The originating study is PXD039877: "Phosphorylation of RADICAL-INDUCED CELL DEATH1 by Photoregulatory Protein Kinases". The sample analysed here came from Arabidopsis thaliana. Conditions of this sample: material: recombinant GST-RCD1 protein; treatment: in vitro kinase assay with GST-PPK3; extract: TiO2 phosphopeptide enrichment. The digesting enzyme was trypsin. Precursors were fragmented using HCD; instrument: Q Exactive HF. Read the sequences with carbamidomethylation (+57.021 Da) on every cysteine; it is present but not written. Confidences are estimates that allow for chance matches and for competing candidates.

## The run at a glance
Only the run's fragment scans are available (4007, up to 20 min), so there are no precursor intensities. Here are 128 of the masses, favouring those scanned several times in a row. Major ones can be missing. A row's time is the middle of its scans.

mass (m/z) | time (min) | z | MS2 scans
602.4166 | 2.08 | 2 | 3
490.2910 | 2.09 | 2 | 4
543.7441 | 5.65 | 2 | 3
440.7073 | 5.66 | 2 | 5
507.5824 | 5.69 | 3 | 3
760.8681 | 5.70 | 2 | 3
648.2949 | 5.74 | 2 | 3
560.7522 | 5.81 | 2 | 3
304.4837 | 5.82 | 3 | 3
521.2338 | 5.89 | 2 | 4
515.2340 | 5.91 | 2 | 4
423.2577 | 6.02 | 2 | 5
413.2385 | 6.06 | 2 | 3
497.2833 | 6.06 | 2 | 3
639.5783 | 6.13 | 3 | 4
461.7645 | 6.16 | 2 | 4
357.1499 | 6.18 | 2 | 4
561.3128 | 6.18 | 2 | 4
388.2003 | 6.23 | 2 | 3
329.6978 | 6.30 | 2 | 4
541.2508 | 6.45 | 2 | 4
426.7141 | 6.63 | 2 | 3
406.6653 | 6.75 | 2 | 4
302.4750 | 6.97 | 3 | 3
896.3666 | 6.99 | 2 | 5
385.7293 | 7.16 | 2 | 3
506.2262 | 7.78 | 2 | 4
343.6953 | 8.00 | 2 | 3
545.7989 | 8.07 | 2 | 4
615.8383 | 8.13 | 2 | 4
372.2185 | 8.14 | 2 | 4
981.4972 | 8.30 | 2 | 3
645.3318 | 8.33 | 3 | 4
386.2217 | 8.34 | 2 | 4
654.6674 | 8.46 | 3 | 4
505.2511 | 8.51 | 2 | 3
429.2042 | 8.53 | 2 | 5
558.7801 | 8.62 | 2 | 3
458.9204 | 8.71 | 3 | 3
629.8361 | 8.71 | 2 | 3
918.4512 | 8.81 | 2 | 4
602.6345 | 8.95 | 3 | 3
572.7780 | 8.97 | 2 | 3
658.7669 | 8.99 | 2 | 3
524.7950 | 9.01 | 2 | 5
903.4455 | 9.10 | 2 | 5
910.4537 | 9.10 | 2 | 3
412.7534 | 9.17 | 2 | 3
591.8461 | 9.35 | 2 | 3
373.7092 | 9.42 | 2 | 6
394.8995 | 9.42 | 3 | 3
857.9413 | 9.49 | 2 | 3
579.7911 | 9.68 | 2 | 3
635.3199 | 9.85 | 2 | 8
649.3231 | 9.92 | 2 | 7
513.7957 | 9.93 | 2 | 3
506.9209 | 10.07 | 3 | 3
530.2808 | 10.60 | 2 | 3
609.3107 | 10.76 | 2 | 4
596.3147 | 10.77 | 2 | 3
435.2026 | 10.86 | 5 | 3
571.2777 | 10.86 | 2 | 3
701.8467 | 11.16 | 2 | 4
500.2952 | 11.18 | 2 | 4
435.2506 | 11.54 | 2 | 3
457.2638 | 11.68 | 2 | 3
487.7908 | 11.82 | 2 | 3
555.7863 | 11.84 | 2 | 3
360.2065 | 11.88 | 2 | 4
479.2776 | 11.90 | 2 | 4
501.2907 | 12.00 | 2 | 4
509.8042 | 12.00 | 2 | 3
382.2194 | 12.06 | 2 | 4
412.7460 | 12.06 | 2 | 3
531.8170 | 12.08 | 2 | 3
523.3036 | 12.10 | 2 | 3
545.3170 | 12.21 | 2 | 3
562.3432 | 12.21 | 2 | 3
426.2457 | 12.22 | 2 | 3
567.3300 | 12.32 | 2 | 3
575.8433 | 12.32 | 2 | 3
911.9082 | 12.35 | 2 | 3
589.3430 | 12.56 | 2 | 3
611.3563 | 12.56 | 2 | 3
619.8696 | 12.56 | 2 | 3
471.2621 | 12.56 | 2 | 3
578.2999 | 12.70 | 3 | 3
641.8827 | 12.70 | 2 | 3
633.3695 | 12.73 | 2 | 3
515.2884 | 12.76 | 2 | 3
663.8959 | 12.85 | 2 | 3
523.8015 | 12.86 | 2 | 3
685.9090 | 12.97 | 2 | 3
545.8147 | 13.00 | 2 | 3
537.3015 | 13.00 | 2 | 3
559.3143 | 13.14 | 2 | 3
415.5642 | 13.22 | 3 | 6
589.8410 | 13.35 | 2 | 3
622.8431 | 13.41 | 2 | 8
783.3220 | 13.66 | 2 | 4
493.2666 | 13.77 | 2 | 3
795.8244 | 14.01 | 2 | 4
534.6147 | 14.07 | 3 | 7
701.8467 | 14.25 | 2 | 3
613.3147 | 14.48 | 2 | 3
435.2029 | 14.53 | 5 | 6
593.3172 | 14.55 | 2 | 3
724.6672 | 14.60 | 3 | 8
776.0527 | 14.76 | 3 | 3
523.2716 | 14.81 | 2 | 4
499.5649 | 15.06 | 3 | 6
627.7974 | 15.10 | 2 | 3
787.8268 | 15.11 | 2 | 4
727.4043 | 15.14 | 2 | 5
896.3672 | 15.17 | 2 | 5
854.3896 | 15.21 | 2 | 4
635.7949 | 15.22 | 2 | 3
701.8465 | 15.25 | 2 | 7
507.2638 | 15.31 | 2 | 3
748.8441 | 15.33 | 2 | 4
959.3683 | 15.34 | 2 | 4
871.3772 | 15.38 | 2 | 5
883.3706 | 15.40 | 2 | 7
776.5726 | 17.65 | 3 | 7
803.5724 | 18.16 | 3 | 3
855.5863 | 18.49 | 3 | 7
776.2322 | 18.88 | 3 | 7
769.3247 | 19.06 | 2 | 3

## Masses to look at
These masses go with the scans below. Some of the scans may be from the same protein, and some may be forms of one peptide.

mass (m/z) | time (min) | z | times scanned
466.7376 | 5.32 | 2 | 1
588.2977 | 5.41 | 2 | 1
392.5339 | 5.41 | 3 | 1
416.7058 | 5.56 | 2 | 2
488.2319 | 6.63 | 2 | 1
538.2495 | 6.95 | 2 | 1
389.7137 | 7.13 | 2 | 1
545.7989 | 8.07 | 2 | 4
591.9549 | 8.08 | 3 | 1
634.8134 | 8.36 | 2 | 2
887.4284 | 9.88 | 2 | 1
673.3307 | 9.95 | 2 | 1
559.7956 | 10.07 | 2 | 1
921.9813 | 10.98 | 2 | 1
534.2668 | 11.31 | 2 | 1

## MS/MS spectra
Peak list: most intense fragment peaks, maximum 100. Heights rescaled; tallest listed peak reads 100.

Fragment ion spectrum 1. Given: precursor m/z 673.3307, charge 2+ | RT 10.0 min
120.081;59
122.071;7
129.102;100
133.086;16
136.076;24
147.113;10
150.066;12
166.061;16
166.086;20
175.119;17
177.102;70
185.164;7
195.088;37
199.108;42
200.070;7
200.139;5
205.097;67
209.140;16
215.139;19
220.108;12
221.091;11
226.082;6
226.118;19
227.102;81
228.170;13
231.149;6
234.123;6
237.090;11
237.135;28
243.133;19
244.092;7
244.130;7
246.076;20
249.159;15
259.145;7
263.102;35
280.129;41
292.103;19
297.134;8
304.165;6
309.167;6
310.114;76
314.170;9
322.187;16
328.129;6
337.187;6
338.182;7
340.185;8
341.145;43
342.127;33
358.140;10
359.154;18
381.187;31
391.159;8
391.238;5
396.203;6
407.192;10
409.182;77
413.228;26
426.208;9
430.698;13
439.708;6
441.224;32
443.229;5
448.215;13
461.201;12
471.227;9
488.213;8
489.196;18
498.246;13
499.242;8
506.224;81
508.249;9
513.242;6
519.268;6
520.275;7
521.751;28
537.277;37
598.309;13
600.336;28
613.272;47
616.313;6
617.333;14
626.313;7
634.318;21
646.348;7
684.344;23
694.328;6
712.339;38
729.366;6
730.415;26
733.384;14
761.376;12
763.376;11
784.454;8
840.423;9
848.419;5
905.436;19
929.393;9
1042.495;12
Peak labels: imm. F (120.08); y1 (166.09); a2 (177.10); b2 (205.10); y2-NH3 (263.10); y2 (280.13); b3 (304.17); internal-HGD (310.11); internal-PEN (341.15); y3-H2O (391.16); internal-VHGD (409.18); a4 (413.23); b4 (441.22); y4-H2O (488.21); y4-NH3 (489.20); b5 (498.25); y4 (506.22); y9-NH3++ (513.24); y9++ (521.75); b6 (613.27); y5-H2O (616.31); y5 (634.32); a7 (684.34); b7-H2O (694.33); b7 (712.34); y6 (733.38); y7 (848.42); y8 (905.44); y9 (1042.50)
Peptide: GFVHGDVKPENF
Confidence in the match: 99%
From: non-specific serine/threonine protein kinase (AXX17_At3g03350, A0A384KXE3)

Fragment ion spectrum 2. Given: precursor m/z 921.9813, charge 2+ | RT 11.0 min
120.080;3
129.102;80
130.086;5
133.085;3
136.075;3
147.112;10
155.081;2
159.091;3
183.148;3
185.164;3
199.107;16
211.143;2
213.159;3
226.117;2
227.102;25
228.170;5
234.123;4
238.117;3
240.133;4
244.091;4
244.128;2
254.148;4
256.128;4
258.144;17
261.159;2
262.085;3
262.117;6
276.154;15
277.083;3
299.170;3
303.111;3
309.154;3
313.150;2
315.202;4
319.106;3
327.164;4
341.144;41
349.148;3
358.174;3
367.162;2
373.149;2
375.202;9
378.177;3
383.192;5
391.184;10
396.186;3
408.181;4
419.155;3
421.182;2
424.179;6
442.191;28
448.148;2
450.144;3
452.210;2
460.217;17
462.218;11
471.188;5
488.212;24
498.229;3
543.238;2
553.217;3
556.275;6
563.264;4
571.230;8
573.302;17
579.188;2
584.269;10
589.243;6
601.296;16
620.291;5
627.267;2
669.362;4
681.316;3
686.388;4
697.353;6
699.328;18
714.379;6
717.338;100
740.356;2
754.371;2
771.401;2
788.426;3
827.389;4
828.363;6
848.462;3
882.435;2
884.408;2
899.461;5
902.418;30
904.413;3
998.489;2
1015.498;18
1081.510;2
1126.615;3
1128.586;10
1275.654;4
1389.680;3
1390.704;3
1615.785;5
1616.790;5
Peak labels: imm. F (120.08); y1-H2O (129.10); y1-NH3 (130.09); y1 (147.11); b2-NH3 (211.14); b2 (228.17); internal-PGT-H2O (238.12); internal-PGT (256.13); y2-H2O (258.14); y2 (276.15); internal-LGQ (299.17); internal-PGTA (327.16); internal-PEN (341.14); internal-NFL (375.20); y3 (391.18); internal-PGTAD (442.19); y4 (462.22); internal-PENF (488.21); y5 (563.26); internal-PGTADE (571.23); internal-PENFL (601.30); y6 (620.29); y7-H2O (699.33); internal-PENFLL (714.38); y7 (717.34); y8-H2O (827.39); y8-NH3 (828.36); y9-H2O (884.41); y9 (902.42); y10 (1015.50); b10 (1126.62); y11 (1128.59); y12 (1275.65); y15 (1615.79); y15 isotope (1616.79)
Peptide: VKPENFLLGQPGTADEK
Confidence in the match: 99%
From: non-specific serine/threonine protein kinase (AXX17_At3g03350, A0A384KXE3)

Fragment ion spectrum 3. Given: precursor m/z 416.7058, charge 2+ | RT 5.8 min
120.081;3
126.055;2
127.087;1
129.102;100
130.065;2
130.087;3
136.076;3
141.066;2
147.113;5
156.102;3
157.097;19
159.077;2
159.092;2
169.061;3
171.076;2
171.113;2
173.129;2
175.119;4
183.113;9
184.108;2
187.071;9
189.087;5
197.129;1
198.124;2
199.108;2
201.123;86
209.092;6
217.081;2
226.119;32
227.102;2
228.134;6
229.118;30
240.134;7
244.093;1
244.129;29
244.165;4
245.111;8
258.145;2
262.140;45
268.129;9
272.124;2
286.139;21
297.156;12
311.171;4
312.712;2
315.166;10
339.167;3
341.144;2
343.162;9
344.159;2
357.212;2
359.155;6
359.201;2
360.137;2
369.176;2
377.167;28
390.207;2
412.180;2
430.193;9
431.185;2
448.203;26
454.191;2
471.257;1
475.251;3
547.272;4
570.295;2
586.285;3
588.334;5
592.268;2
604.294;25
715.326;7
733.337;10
Peak labels: internal-GV-CO (129.10); internal-GV (157.10); internal-EG-CO (159.08); internal-EG-H2O (169.06); internal-VA (171.11); internal-EG (187.07); a2 (201.12); internal-GVA (228.13); b2 (229.12); y2-H2O (244.13); y2-NH3 (245.11); a3 (258.15); y2 (262.14); b3-H2O (268.13); b3 (286.14); internal-ADK (315.17); internal-GVAD (343.16); y3-H2O (359.16); y3-NH3 (360.14); y3 (377.17); y4-H2O (430.19); y4 (448.20); y5 (547.27); y6-H2O (586.29); y6 (604.29); y7-H2O (715.33); y7 (733.34)
Peptide: VEGVADKD
Confidence in the match: 99%
From: non-specific serine/threonine protein kinase (AXX17_At3g03350, A0A384KXE3)

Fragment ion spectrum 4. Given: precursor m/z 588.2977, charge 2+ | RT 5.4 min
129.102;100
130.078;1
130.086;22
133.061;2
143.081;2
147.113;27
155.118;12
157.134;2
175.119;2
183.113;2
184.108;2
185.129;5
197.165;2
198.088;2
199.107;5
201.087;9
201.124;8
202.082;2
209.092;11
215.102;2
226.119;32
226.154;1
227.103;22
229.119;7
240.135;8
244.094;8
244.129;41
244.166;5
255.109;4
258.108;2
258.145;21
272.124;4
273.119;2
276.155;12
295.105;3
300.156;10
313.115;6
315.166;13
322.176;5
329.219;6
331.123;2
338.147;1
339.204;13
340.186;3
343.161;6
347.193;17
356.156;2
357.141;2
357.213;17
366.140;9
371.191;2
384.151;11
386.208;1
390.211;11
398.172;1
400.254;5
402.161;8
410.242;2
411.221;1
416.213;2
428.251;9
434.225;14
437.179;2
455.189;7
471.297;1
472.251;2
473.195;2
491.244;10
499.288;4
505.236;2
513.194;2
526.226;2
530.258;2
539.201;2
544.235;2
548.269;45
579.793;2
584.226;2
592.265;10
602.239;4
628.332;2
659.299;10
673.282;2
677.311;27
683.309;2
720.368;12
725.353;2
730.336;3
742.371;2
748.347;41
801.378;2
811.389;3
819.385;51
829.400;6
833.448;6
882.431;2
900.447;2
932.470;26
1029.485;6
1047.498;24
Peak labels: y1-H2O (129.10); y1-NH3 (130.09); internal-AA (143.08); y1 (147.11); internal-IA-CO (157.13); internal-IA (185.13); internal-AE (201.09); internal-DI-CO (201.12); internal-GGS (202.08); b2-H2O (226.12); b2-NH3 (227.10); internal-DI (229.12); internal-EGG (244.09); b2 (244.13); internal-AEG (258.11); y2-H2O (258.15); internal-AAE (272.12); internal-GGSA (273.12); y2 (276.16); internal-DIA (300.16); a3 (329.22); internal-EGGS (331.12); b3-H2O (339.20); b3-NH3 (340.19); y3 (347.19); b3 (357.21); internal-DIAA (371.19); a4 (400.25); b4-H2O (410.24); b4-NH3 (411.22); y4-H2O (416.21); b4 (428.25); y4 (434.23); y5 (491.24); b5 (499.29); y6-H2O (530.26); y6 (548.27); b6 (628.33); y7-H2O (659.30); y7 (677.31); b8-NH3 (725.35); y8-H2O (730.34); b8 (742.37); y8 (748.35); y9-H2O (801.38); b9-H2O (811.39); y9 (819.39); b9 (829.40); b10-H2O (882.43); b10 (900.45); y10 (932.47); b11 (1029.49); y11 (1047.50)
Peptide: KDIAAEGGSAEK
Confidence in the match: 99%
From: non-specific serine/threonine protein kinase (AXX17_At3g03350, A0A384KXE3)

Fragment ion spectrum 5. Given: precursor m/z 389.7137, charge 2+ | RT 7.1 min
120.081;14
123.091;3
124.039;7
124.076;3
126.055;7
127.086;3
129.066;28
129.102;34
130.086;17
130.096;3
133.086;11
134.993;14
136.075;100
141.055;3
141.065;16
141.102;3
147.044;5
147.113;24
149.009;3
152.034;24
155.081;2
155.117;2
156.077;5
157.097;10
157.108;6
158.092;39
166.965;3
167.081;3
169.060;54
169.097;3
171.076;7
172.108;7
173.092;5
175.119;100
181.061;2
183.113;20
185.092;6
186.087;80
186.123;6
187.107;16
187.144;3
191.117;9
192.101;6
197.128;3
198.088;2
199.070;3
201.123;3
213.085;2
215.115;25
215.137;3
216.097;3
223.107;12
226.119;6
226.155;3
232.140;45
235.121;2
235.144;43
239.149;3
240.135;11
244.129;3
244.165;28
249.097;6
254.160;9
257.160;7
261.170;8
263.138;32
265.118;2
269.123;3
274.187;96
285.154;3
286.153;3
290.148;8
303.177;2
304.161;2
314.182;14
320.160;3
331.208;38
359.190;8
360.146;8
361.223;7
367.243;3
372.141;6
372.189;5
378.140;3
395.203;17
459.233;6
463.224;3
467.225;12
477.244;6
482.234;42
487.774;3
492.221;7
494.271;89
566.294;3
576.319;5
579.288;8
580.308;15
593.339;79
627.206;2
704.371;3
Peak labels: internal-VG-CO (129.10); imm. Y (136.08); internal-VG (157.10); y1-H2O (157.11); a2 (158.09); b2-NH3 (169.06); y1 (175.12); b2 (186.09); y2-NH3 (215.12); y2 (232.14); internal-VY-CO (235.14); a3 (257.16); internal-VY (263.14); b3 (285.15); y3-NH3 (314.18); internal-YVG (320.16); y3 (331.21); y4-NH3 (477.24); y4 (494.27); y5-NH3 (576.32); y5 (593.34); y6-NH3 (704.37)
Peptide: GQVYVGR
Confidence in the match: 98%
From: non-specific serine/threonine protein kinase (AXX17_At3g03350, A0A384KXE3)

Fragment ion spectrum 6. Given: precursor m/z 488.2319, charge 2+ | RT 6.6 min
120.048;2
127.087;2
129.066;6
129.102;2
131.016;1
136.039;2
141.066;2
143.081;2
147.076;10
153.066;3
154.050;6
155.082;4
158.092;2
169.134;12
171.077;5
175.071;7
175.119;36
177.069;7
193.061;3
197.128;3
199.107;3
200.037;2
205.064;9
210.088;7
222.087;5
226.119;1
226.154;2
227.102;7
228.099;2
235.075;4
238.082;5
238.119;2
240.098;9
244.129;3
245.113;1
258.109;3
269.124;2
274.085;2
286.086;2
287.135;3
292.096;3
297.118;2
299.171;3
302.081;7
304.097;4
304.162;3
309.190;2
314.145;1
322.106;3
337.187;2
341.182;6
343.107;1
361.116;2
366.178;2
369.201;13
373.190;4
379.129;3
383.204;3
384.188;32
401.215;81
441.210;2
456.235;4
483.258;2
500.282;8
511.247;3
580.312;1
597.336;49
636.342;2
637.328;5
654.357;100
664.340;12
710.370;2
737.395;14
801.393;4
Peak labels: internal-GP-CO (127.09); a2 (147.08); internal-GP (155.08); y1-NH3 (158.09); internal-PV-CO (169.13); b2 (175.07); y1 (175.12); internal-M[Oxidation]G-CO (177.07); internal-PV (197.13); internal-PE-CO (199.11); internal-M[Oxidation]G (205.06); internal-PE (227.10); internal-SM[Oxidation] (235.08); b3-CH4SO (258.11); internal-SM[Oxidation]G-H2O (274.09); y2-NH3 (287.14); internal-SM[Oxidation]G (292.10); y5++ (299.17); b3-H2O (304.10); y2 (304.16); b3 (322.11); b4-H2O (361.12); b4 (379.13); y3-H2O (383.20); y3-NH3 (384.19); y3 (401.22); p-CH4SO++ (456.24); y4-NH3 (483.26); y4 (500.28); b6-CH4SO (511.25); y5-NH3 (580.31); y5 (597.34); y6-H2O (636.34); y6-NH3 (637.33); y6 (654.36); y7-CH4SO (737.40); y7 (801.39)
Peptide: SSM[Oxidation]GPVPER
Confidence in the match: 99%
From: non-specific serine/threonine protein kinase (AXX17_At3g03350, A0A384KXE3)

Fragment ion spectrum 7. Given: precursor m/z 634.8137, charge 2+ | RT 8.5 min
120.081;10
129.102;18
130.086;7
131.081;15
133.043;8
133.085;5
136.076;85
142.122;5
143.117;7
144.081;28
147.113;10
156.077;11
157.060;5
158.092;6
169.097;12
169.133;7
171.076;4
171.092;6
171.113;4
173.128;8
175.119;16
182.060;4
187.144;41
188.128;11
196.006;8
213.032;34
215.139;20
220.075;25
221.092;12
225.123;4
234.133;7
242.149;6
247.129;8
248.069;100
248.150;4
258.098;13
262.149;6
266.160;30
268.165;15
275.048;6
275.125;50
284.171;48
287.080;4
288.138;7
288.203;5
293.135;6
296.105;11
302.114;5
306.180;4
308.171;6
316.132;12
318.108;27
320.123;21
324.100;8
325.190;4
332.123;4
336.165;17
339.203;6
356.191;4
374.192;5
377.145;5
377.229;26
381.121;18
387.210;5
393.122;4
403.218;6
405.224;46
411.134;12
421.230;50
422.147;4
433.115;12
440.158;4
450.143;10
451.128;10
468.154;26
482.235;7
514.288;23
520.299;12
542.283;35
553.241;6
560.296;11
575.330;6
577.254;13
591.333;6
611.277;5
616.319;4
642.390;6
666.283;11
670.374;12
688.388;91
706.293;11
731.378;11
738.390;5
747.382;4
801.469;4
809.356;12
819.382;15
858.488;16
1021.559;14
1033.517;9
Peak labels: y1-H2O (129.10); y1-NH3 (130.09); imm. C(cam) (133.04); imm. Y (136.08); y1 (147.11); a2 (220.08); b2 (248.07); y2-H2O (266.16); internal-GIP (268.17); y2 (284.17); internal-AVH (308.17); internal-GIPA (339.20); internal-VHH (374.19); internal-CYG (381.12); b3-H2O (393.12); y3-H2O (403.22); internal-PAVH (405.22); b3 (411.13); y3 (421.23); a4 (440.16); b4-H2O (450.14); b4 (468.15); y4 (520.30); internal-PAVHH (542.28); y5 (591.33); y6 (688.39); y7 (801.47); y8 (858.49); y9 (1021.56)
Peptide: SCYGIPAVHHK
Confidence in the match: 99%
From: non-specific serine/threonine protein kinase (AXX17_At3g03350, A0A384KXE3)

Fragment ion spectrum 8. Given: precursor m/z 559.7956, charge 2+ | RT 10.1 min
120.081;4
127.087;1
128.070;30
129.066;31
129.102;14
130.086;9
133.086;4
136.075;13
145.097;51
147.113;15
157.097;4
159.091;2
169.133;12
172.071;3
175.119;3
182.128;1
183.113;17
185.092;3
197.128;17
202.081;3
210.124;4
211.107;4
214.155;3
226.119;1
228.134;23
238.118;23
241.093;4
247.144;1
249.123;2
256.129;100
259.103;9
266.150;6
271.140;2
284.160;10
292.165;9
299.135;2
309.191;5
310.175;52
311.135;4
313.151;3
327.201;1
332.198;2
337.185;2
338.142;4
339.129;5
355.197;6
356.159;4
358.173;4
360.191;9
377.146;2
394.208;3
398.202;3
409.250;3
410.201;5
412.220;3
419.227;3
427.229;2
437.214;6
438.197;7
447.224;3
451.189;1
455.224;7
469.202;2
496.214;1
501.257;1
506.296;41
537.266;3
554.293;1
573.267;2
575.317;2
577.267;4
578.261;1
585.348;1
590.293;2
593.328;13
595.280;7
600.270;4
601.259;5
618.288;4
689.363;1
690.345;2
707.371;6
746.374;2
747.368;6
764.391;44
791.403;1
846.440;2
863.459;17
Peak labels: b1 (128.07); y1-H2O (129.10); y1-NH3 (130.09); imm. Y (136.08); y1 (147.11); internal-VG (157.10); internal-PV-CO (169.13); internal-GN (172.07); internal-SP (185.09); internal-PV (197.13); internal-NS (202.08); a2 (228.13); b2-H2O (238.12); internal-GNS-H2O (241.09); b2 (256.13); internal-GNS (259.10); internal-SPV-H2O (266.15); internal-VGN (271.14); internal-SPV (284.16); y2-H2O (292.17); internal-NSP (299.14); y2 (310.18); a3 (327.20); b3-H2O (337.19); b3 (355.20); internal-GNSP (356.16); internal-VGNS (358.17); internal-PVY (360.19); b4-H2O (394.21); internal-NSPV (398.20); b4 (412.22); internal-SPVY (447.22); y4 (506.30); y5-H2O (575.32); y5 (593.33); b6-H2O (595.28); y6-H2O (689.36); y6-NH3 (690.35); y6 (707.37); y7-H2O (746.37); y7-NH3 (747.37); y7 (764.39); b8-H2O (791.40); y8-NH3 (846.44); y8 (863.46)
Peptide: [Formyl]-VQVGNSPVYK
Confidence in the match: 90%
From: non-specific serine/threonine protein kinase (AXX17_At3g03350, A0A384KXE3)

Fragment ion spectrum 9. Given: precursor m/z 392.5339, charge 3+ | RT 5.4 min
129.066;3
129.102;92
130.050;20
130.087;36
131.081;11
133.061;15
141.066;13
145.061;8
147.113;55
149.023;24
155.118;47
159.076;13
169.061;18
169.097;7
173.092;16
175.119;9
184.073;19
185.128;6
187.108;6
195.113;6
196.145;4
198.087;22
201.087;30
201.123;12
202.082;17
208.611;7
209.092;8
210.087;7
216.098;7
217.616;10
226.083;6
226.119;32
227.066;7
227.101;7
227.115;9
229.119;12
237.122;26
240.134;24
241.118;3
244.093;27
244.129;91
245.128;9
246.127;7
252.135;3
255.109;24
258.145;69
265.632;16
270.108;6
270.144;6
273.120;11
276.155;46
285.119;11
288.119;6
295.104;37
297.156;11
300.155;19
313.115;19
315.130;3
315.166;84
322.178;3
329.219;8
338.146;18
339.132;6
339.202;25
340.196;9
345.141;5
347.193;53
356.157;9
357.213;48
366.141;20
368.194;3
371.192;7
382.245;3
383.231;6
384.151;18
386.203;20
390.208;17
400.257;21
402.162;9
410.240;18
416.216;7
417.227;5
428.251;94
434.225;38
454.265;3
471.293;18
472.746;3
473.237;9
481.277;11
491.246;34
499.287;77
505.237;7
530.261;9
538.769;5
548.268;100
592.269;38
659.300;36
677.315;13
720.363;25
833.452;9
The same neutral mass as scan 4, in a different charge state and at about the same time. Recurring here: that scan's b5, y1, y2, y3, y4, y5, y6 and y7.
Peak labels: y1-H2O (129.10); y1-NH3 (130.09); internal-SA-CO (131.08); internal-SA-H2O (141.07); internal-GS (145.06); y1 (147.11); internal-SA (159.08); internal-AE-CO (173.09); internal-GGS-H2O (184.07); internal-IA (185.13); internal-GSA-H2O (198.09); internal-AE (201.09); internal-DI-CO (201.12); internal-GGS (202.08); y4-H2O++ (208.61); internal-GSA (216.10); y4++ (217.62); internal-EGG-H2O (226.08); b2-H2O (226.12); b2-NH3 (227.10); internal-DI (229.12); y5-H2O++ (237.12); internal-EGG (244.09); b2 (244.13); y5++ (246.13); y2-H2O (258.15); y6-H2O++ (265.63); internal-SAE-H2O (270.11); internal-GGSA (273.12); y2 (276.16); internal-SAE (288.12); internal-DIA (300.16); internal-AEGG (315.13); a3 (329.22); b3-H2O (339.20); internal-GSAE (345.14); y3 (347.19); b3 (357.21); internal-DIAA (371.19); a4 (400.26); b4-H2O (410.24); y4-H2O (416.22); b4 (428.25); y4 (434.23); a5 (471.29); y5-H2O (473.24); b5-H2O (481.28); y5 (491.25); b5 (499.29); y6-H2O (530.26); y6 (548.27); y7-H2O (659.30); y7 (677.32)
Peptide: KDIAAEGGSAEK
Confidence in the match: 99%
From: non-specific serine/threonine protein kinase (AXX17_At3g03350, A0A384KXE3)

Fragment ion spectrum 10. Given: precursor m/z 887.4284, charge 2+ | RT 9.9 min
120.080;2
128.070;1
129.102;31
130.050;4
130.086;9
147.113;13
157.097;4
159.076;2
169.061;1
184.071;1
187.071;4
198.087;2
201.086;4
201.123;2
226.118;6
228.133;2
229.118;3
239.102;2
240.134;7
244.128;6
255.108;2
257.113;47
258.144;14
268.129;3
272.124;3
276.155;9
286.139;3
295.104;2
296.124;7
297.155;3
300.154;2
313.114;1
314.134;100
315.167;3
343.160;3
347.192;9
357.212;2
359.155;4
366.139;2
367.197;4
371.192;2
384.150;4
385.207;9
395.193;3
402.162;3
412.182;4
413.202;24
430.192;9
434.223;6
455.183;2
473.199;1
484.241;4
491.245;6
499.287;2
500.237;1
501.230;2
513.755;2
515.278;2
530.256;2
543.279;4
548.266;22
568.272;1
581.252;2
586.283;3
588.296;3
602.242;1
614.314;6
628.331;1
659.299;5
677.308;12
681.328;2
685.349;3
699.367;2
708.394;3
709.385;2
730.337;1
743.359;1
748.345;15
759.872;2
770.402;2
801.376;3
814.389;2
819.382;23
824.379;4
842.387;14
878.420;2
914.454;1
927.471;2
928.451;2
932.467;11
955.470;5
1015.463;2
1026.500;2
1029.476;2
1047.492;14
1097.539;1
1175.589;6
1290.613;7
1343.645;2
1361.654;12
Against scan 4, this peptide measures about 598.26 Da heavier. Recurring here: scan 4's y4, y5, y6, y7, y8, y9, y10 and y11. Moved by the same mass: that scan's b2 to 842.39 (b8 here), b3 to 955.47 (b9 here), b4 to 1026.50 (b10 here), b5 to 1097.54 (b11 here).
Peak labels: b1 (128.07); y1-H2O (129.10); y1-NH3 (130.09); y1 (147.11); internal-GV (157.10); internal-SA (159.08); internal-EG-H2O (169.06); internal-EG (187.07); internal-AE (201.09); internal-GVA (228.13); a2 (229.12); b2-H2O (239.10); internal-DK (244.13); b2 (257.11); y2-H2O (258.14); internal-AAE (272.12); y2 (276.16); a3 (286.14); b3-H2O (296.12); internal-DIA (300.15); b3 (314.13); internal-ADK (315.17); internal-GVAD (343.16); y3 (347.19); internal-KDI (357.21); internal-DKD (359.16); internal-DIAA (371.19); a4 (385.21); b4-H2O (395.19); b4 (413.20); internal-ADKD (430.19); y4 (434.22); b5 (484.24); y5 (491.25); b10++ (513.76); y6-H2O (530.26); y6 (548.27); b6-H2O (581.25); y12++ (588.30); y7-H2O (659.30); y7 (677.31); y14++ (681.33); y8-H2O (730.34); y8 (748.35); y9-H2O (801.38); a8 (814.39); y9 (819.38); b8-H2O (824.38); b8 (842.39); p-H2O++ (878.42); y10-H2O (914.45); a9 (927.47); y10 (932.47); b9 (955.47); b10 (1026.50); y11-H2O (1029.48); y11 (1047.49); b11 (1097.54); y12 (1175.59); y13 (1290.61); y14-H2O (1343.65); y14 (1361.65)
Peptide: [Formyl]-VEGVADKDIAAEGGSAEK
Confidence in the match: 90%
From: non-specific serine/threonine protein kinase (AXX17_At3g03350, A0A384KXE3)

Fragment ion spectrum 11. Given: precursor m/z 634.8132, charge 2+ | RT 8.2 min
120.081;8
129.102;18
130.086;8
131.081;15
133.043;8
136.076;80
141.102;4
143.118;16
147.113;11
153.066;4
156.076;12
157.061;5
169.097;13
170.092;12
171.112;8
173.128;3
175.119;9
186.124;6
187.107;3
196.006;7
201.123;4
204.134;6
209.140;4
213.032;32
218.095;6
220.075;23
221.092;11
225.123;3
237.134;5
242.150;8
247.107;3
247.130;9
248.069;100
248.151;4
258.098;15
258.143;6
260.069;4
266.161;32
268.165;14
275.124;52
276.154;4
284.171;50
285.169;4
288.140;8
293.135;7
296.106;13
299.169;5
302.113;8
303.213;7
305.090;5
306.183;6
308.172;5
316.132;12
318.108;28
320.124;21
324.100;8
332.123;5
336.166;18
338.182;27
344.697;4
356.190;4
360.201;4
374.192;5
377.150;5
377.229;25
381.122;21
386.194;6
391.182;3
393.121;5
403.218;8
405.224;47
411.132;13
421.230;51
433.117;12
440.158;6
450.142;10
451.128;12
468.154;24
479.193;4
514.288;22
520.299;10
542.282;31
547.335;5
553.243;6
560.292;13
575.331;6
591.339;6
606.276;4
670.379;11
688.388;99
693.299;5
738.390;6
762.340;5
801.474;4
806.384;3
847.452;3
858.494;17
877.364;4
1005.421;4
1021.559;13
The same precursor as scan 7 and at about the same time. Shared peaks include scan 7's y2, y3, y4, y5, y6, y7, y8 and y9.
Peak labels: y1-H2O (129.10); y1-NH3 (130.09); imm. C(cam) (133.04); imm. Y (136.08); y1 (147.11); a2 (220.08); b2 (248.07); y2-H2O (266.16); internal-GIP (268.17); y2 (284.17); internal-AVH (308.17); y6++ (344.70); internal-VHH (374.19); internal-CYG (381.12); b3-H2O (393.12); y3-H2O (403.22); internal-PAVH (405.22); b3 (411.13); y3 (421.23); a4 (440.16); b4-H2O (450.14); b4 (468.15); y4 (520.30); internal-PAVHH (542.28); y5 (591.34); y6 (688.39); y7 (801.47); y8 (858.49); y9 (1021.56)
Peptide: SCYGIPAVHHK
Confidence in the match: 99%
From: non-specific serine/threonine protein kinase (AXX17_At3g03350, A0A384KXE3)

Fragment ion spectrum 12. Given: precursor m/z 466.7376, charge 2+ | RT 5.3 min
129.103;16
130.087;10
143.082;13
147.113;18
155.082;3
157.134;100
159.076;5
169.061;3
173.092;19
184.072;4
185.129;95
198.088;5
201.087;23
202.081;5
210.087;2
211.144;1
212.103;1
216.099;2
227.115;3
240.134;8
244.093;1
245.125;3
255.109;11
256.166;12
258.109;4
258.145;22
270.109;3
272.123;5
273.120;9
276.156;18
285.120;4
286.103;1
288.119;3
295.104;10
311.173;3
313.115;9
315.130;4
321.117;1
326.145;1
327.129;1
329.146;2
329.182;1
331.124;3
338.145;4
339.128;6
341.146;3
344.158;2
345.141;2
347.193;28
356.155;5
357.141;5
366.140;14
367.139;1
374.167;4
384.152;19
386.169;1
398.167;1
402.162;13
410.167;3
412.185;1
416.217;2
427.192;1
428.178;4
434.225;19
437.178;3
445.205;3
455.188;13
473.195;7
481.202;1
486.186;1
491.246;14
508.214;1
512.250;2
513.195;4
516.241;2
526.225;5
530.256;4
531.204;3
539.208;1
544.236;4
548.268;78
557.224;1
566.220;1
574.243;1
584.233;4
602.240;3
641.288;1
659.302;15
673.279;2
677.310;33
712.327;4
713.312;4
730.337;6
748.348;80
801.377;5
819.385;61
Against scan 9, this peptide measures about 243.12 Da lighter. The peaks in common include scan 9's y1, y2, y3, y4, y5, y6 and y7. Shifted by that mass: scan 9's b4 to 185.13 (b2 here), b5 to 256.17 (b3 here).
Peak labels: y1-H2O (129.10); y1-NH3 (130.09); internal-AA (143.08); y1 (147.11); a2 (157.13); internal-SA (159.08); internal-AE-CO (173.09); internal-GGS-H2O (184.07); b2 (185.13); internal-GSA-H2O (198.09); internal-AE (201.09); internal-GGS (202.08); internal-GSA (216.10); internal-EGG (244.09); b3 (256.17); internal-AEG (258.11); y2-H2O (258.15); internal-SAE-H2O (270.11); internal-AAE (272.12); internal-GGSA (273.12); y2 (276.16); internal-SAE (288.12); internal-AEGG (315.13); internal-AAEG (329.15); y3-H2O (329.18); internal-EGGS (331.12); internal-GSAE (345.14); y3 (347.19); y4-H2O (416.22); y4 (434.23); y5 (491.25); y6-H2O (530.26); y6 (548.27); y7-H2O (659.30); y7 (677.31); y8-H2O (730.34); y8 (748.35); y9-H2O (801.38); y9 (819.39)
Peptide: IAAEGGSAEK
Confidence in the match: 99%
From: non-specific serine/threonine protein kinase (AXX17_At3g03350, A0A384KXE3)

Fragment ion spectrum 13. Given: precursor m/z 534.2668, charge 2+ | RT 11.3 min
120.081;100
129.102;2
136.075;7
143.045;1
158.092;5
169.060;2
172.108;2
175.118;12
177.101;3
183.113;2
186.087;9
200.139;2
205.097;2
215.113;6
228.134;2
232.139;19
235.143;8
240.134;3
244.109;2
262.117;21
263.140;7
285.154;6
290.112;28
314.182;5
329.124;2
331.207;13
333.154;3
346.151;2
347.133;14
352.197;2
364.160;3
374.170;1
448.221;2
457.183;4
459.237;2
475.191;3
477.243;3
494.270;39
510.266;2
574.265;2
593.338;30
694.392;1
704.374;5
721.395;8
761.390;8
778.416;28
Relative to scan 5, this peptide measures about 289.11 Da heavier. Recurring here: that scan's y1, y2, y3, y4 and y5. Shifted by that mass: scan 5's b2 to 475.19 (b5 here), b3 to 574.27 (b6 here).
Peak labels: imm. F (120.08); imm. Y (136.08); b2 (143.05); y1-NH3 (158.09); y1 (175.12); internal-GF-CO (177.10); internal-GQ (186.09); internal-QV-CO (200.14); internal-GF (205.10); y2-NH3 (215.11); internal-QV (228.13); y2 (232.14); a3 (262.12); internal-GQV (285.15); b3 (290.11); y3-NH3 (314.18); b4-H2O (329.12); y3 (331.21); internal-FGQ (333.15); b4 (347.13); b5-H2O (457.18); b5 (475.19); y4-NH3 (477.24); y4 (494.27); b6 (574.27); y5 (593.34); y6-NH3 (704.37); y6 (721.40); y7-NH3 (761.39); y7 (778.42)
Peptide: [Formyl]-GGFGQVYVGR
Confidence in the match: 90%
From: non-specific serine/threonine protein kinase (AXX17_At3g03350, A0A384KXE3)

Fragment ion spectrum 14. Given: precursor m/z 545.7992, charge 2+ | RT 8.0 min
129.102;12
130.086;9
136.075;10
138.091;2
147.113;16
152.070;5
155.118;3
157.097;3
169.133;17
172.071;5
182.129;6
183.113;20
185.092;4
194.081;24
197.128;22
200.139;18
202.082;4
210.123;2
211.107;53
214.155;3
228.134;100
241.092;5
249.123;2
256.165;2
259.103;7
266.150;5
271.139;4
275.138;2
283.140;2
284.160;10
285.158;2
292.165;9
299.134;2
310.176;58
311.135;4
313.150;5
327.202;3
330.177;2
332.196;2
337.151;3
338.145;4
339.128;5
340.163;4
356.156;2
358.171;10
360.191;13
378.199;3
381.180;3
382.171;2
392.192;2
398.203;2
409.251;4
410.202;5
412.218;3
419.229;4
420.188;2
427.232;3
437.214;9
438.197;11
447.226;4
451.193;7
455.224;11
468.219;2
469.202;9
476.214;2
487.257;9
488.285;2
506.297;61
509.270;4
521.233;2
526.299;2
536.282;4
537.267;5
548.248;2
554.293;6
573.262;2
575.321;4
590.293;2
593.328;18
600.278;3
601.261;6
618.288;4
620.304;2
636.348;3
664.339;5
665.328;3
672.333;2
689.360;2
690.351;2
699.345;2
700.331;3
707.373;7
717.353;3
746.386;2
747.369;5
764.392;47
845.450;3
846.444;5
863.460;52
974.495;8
Relative to scan 8, the neutral mass is about 27.99 Da lighter. The peaks in common include scan 8's y1, y2, y4, y5, y6, y7 and y8. Moved by the same mass: scan 8's b2 to 228.13, b3 to 327.20.
Peak labels: y1-H2O (129.10); y1-NH3 (130.09); imm. Y (136.08); y1 (147.11); internal-VG (157.10); internal-PV-CO (169.13); internal-GN (172.07); internal-SP (185.09); internal-PV (197.13); a2 (200.14); internal-NS (202.08); b2-H2O (210.12); b2-NH3 (211.11); b2 (228.13); internal-GNS-H2O (241.09); internal-GNS (259.10); internal-SPV-H2O (266.15); internal-VGN (271.14); internal-SPV (284.16); y2-H2O (292.17); internal-NSP (299.13); y2 (310.18); b3 (327.20); internal-GNSP (356.16); internal-VGNS (358.17); internal-PVY (360.19); internal-NSPV (398.20); internal-SPVY (447.23); y9-H2O++ (487.26); y4-H2O (488.29); y4 (506.30); y5-H2O (575.32); y5 (593.33); b7-H2O (664.34); b7-NH3 (665.33); y6-H2O (689.36); y6-NH3 (690.35); y6 (707.37); y7-H2O (746.39); y7-NH3 (747.37); y7 (764.39); y8-H2O (845.45); y8 (863.46); y9-NH3 (974.50)
Peptide: VQVGNSPVYK
Confidence in the match: 99%
From: non-specific serine/threonine protein kinase (AXX17_At3g03350, A0A384KXE3)

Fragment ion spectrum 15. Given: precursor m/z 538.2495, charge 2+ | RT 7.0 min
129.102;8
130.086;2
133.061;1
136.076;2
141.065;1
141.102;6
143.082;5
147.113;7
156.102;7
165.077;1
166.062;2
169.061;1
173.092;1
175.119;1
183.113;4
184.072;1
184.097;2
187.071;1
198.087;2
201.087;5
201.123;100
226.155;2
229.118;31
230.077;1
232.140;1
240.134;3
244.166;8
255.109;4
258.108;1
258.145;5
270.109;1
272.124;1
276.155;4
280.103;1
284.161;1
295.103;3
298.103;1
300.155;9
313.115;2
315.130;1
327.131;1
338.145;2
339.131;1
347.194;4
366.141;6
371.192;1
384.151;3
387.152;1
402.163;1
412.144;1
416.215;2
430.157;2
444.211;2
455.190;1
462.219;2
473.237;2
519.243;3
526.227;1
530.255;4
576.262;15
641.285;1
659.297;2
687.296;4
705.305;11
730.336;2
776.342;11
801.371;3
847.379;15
Compared with scan 10, this peptide measures about 698.36 Da lighter. Recurring here: that scan's y1, y2 and y3.
Peak labels: y1-H2O (129.10); y1-NH3 (130.09); internal-AA (143.08); y1 (147.11); internal-EG-H2O (169.06); internal-AE-CO (173.09); internal-EG (187.07); internal-AE (201.09); a2 (201.12); b2 (229.12); internal-GGS[Formyl] (230.08); internal-AEG (258.11); y2-H2O (258.15); internal-AAE (272.12); y2 (276.16); b3 (300.16); internal-AEGG (315.13); y3 (347.19); b4 (371.19); y4-H2O (444.21); y4 (462.22); y5 (519.24); y6 (576.26); y7-H2O (687.30); y7 (705.31); y8 (776.34); y9 (847.38)
Peptide: DIAAEGGS[Formyl]AEK
Confidence in the match: 90%
From: non-specific serine/threonine protein kinase (AXX17_At3g03350, A0A384KXE3)

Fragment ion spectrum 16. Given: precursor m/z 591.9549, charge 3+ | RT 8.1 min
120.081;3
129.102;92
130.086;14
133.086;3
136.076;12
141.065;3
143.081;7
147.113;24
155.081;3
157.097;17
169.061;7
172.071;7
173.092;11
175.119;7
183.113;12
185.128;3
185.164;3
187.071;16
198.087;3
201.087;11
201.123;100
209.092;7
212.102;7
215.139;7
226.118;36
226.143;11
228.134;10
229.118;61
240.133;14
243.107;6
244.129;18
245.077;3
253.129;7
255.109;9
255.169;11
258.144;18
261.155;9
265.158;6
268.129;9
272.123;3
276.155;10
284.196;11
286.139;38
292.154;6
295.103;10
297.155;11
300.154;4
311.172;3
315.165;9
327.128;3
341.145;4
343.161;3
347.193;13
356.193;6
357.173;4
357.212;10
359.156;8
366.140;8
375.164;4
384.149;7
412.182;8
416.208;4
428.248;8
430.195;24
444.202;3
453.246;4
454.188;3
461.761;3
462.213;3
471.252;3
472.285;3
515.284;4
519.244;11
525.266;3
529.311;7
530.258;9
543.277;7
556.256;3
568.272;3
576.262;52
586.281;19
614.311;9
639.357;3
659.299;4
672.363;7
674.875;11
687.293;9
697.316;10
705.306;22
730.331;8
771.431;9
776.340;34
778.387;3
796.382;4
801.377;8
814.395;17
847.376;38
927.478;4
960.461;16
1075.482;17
The same neutral mass as scan 10, in a different charge state, but 2 min earlier. A modification may sit on another residue here, which would move the fragments between the two sites. Shared peaks include that scan's y1, y2 and y3.
Peak labels: y1-H2O (129.10); y1-NH3 (130.09); internal-AA (143.08); y1 (147.11); internal-GV (157.10); internal-EG-H2O (169.06); internal-AE-CO (173.09); internal-IA (185.13); internal-EG (187.07); internal-AE (201.09); a2 (201.12); internal-GVA (228.13); b2 (229.12); internal-DK (244.13); a3 (258.14); b3-H2O (268.13); internal-AAE (272.12); y2 (276.16); b3 (286.14); internal-DIA (300.15); internal-ADK (315.17); internal-GVAD (343.16); y3 (347.19); internal-EGVA (357.17); internal-KDI (357.21); internal-DKD (359.16); internal-KDIA (428.25); internal-ADKD (430.20); y5 (519.24); y6 (576.26); p-NH3+++ (586.28); y7-H2O (687.29); y7 (705.31); y8 (776.34); b8-H2O (796.38); b8 (814.40); y9 (847.38); b9 (927.48); y10 (960.46); y11 (1075.48)
Peptide: VEGVADKDIAAEGGS[Formyl]AEK
Confidence in the match: 90%
From: non-specific serine/threonine protein kinase (AXX17_At3g03350, A0A384KXE3)

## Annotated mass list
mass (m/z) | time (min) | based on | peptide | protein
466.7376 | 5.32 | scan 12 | IAAEGGSAEK | non-specific serine/threonine protein kinase (A0A384KXE3)
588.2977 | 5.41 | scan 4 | KDIAAEGGSAEK | non-specific serine/threonine protein kinase (A0A384KXE3)
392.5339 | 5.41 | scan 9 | KDIAAEGGSAEK | non-specific serine/threonine protein kinase (A0A384KXE3)
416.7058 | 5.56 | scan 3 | VEGVADKD | non-specific serine/threonine protein kinase (A0A384KXE3)
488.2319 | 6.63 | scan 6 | SSM[Oxidation]GPVPER | non-specific serine/threonine protein kinase (A0A384KXE3)
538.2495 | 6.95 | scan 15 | DIAAEGGS[Formyl]AEK | non-specific serine/threonine protein kinase (A0A384KXE3)
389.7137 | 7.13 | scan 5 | GQVYVGR | non-specific serine/threonine protein kinase (A0A384KXE3)
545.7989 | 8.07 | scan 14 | VQVGNSPVYK | non-specific serine/threonine protein kinase (A0A384KXE3)
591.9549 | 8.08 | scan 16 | VEGVADKDIAAEGGS[Formyl]AEK | non-specific serine/threonine protein kinase (A0A384KXE3)
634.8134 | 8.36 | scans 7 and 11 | SCYGIPAVHHK | non-specific serine/threonine protein kinase (A0A384KXE3)
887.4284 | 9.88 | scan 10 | [Formyl]-VEGVADKDIAAEGGSAEK | non-specific serine/threonine protein kinase (A0A384KXE3)
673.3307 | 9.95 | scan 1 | GFVHGDVKPENF | non-specific serine/threonine protein kinase (A0A384KXE3)
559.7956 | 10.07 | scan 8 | [Formyl]-VQVGNSPVYK | non-specific serine/threonine protein kinase (A0A384KXE3)
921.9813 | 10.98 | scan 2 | VKPENFLLGQPGTADEK | non-specific serine/threonine protein kinase (A0A384KXE3)
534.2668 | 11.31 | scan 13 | [Formyl]-GGFGQVYVGR | non-specific serine/threonine protein kinase (A0A384KXE3)

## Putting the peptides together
- Scans 1, 2, 3, 4, 5, 6, 7, 8, 9, 10, 11, 12, 13, 14, 15 and 16: 12 peptides of non-specific serine/threonine protein kinase (AXX17_At3g03350, A0A384KXE3). These scans cover residues 98-115, 123-141, 149-158, 202-212 and 264-286 of its 701 residues.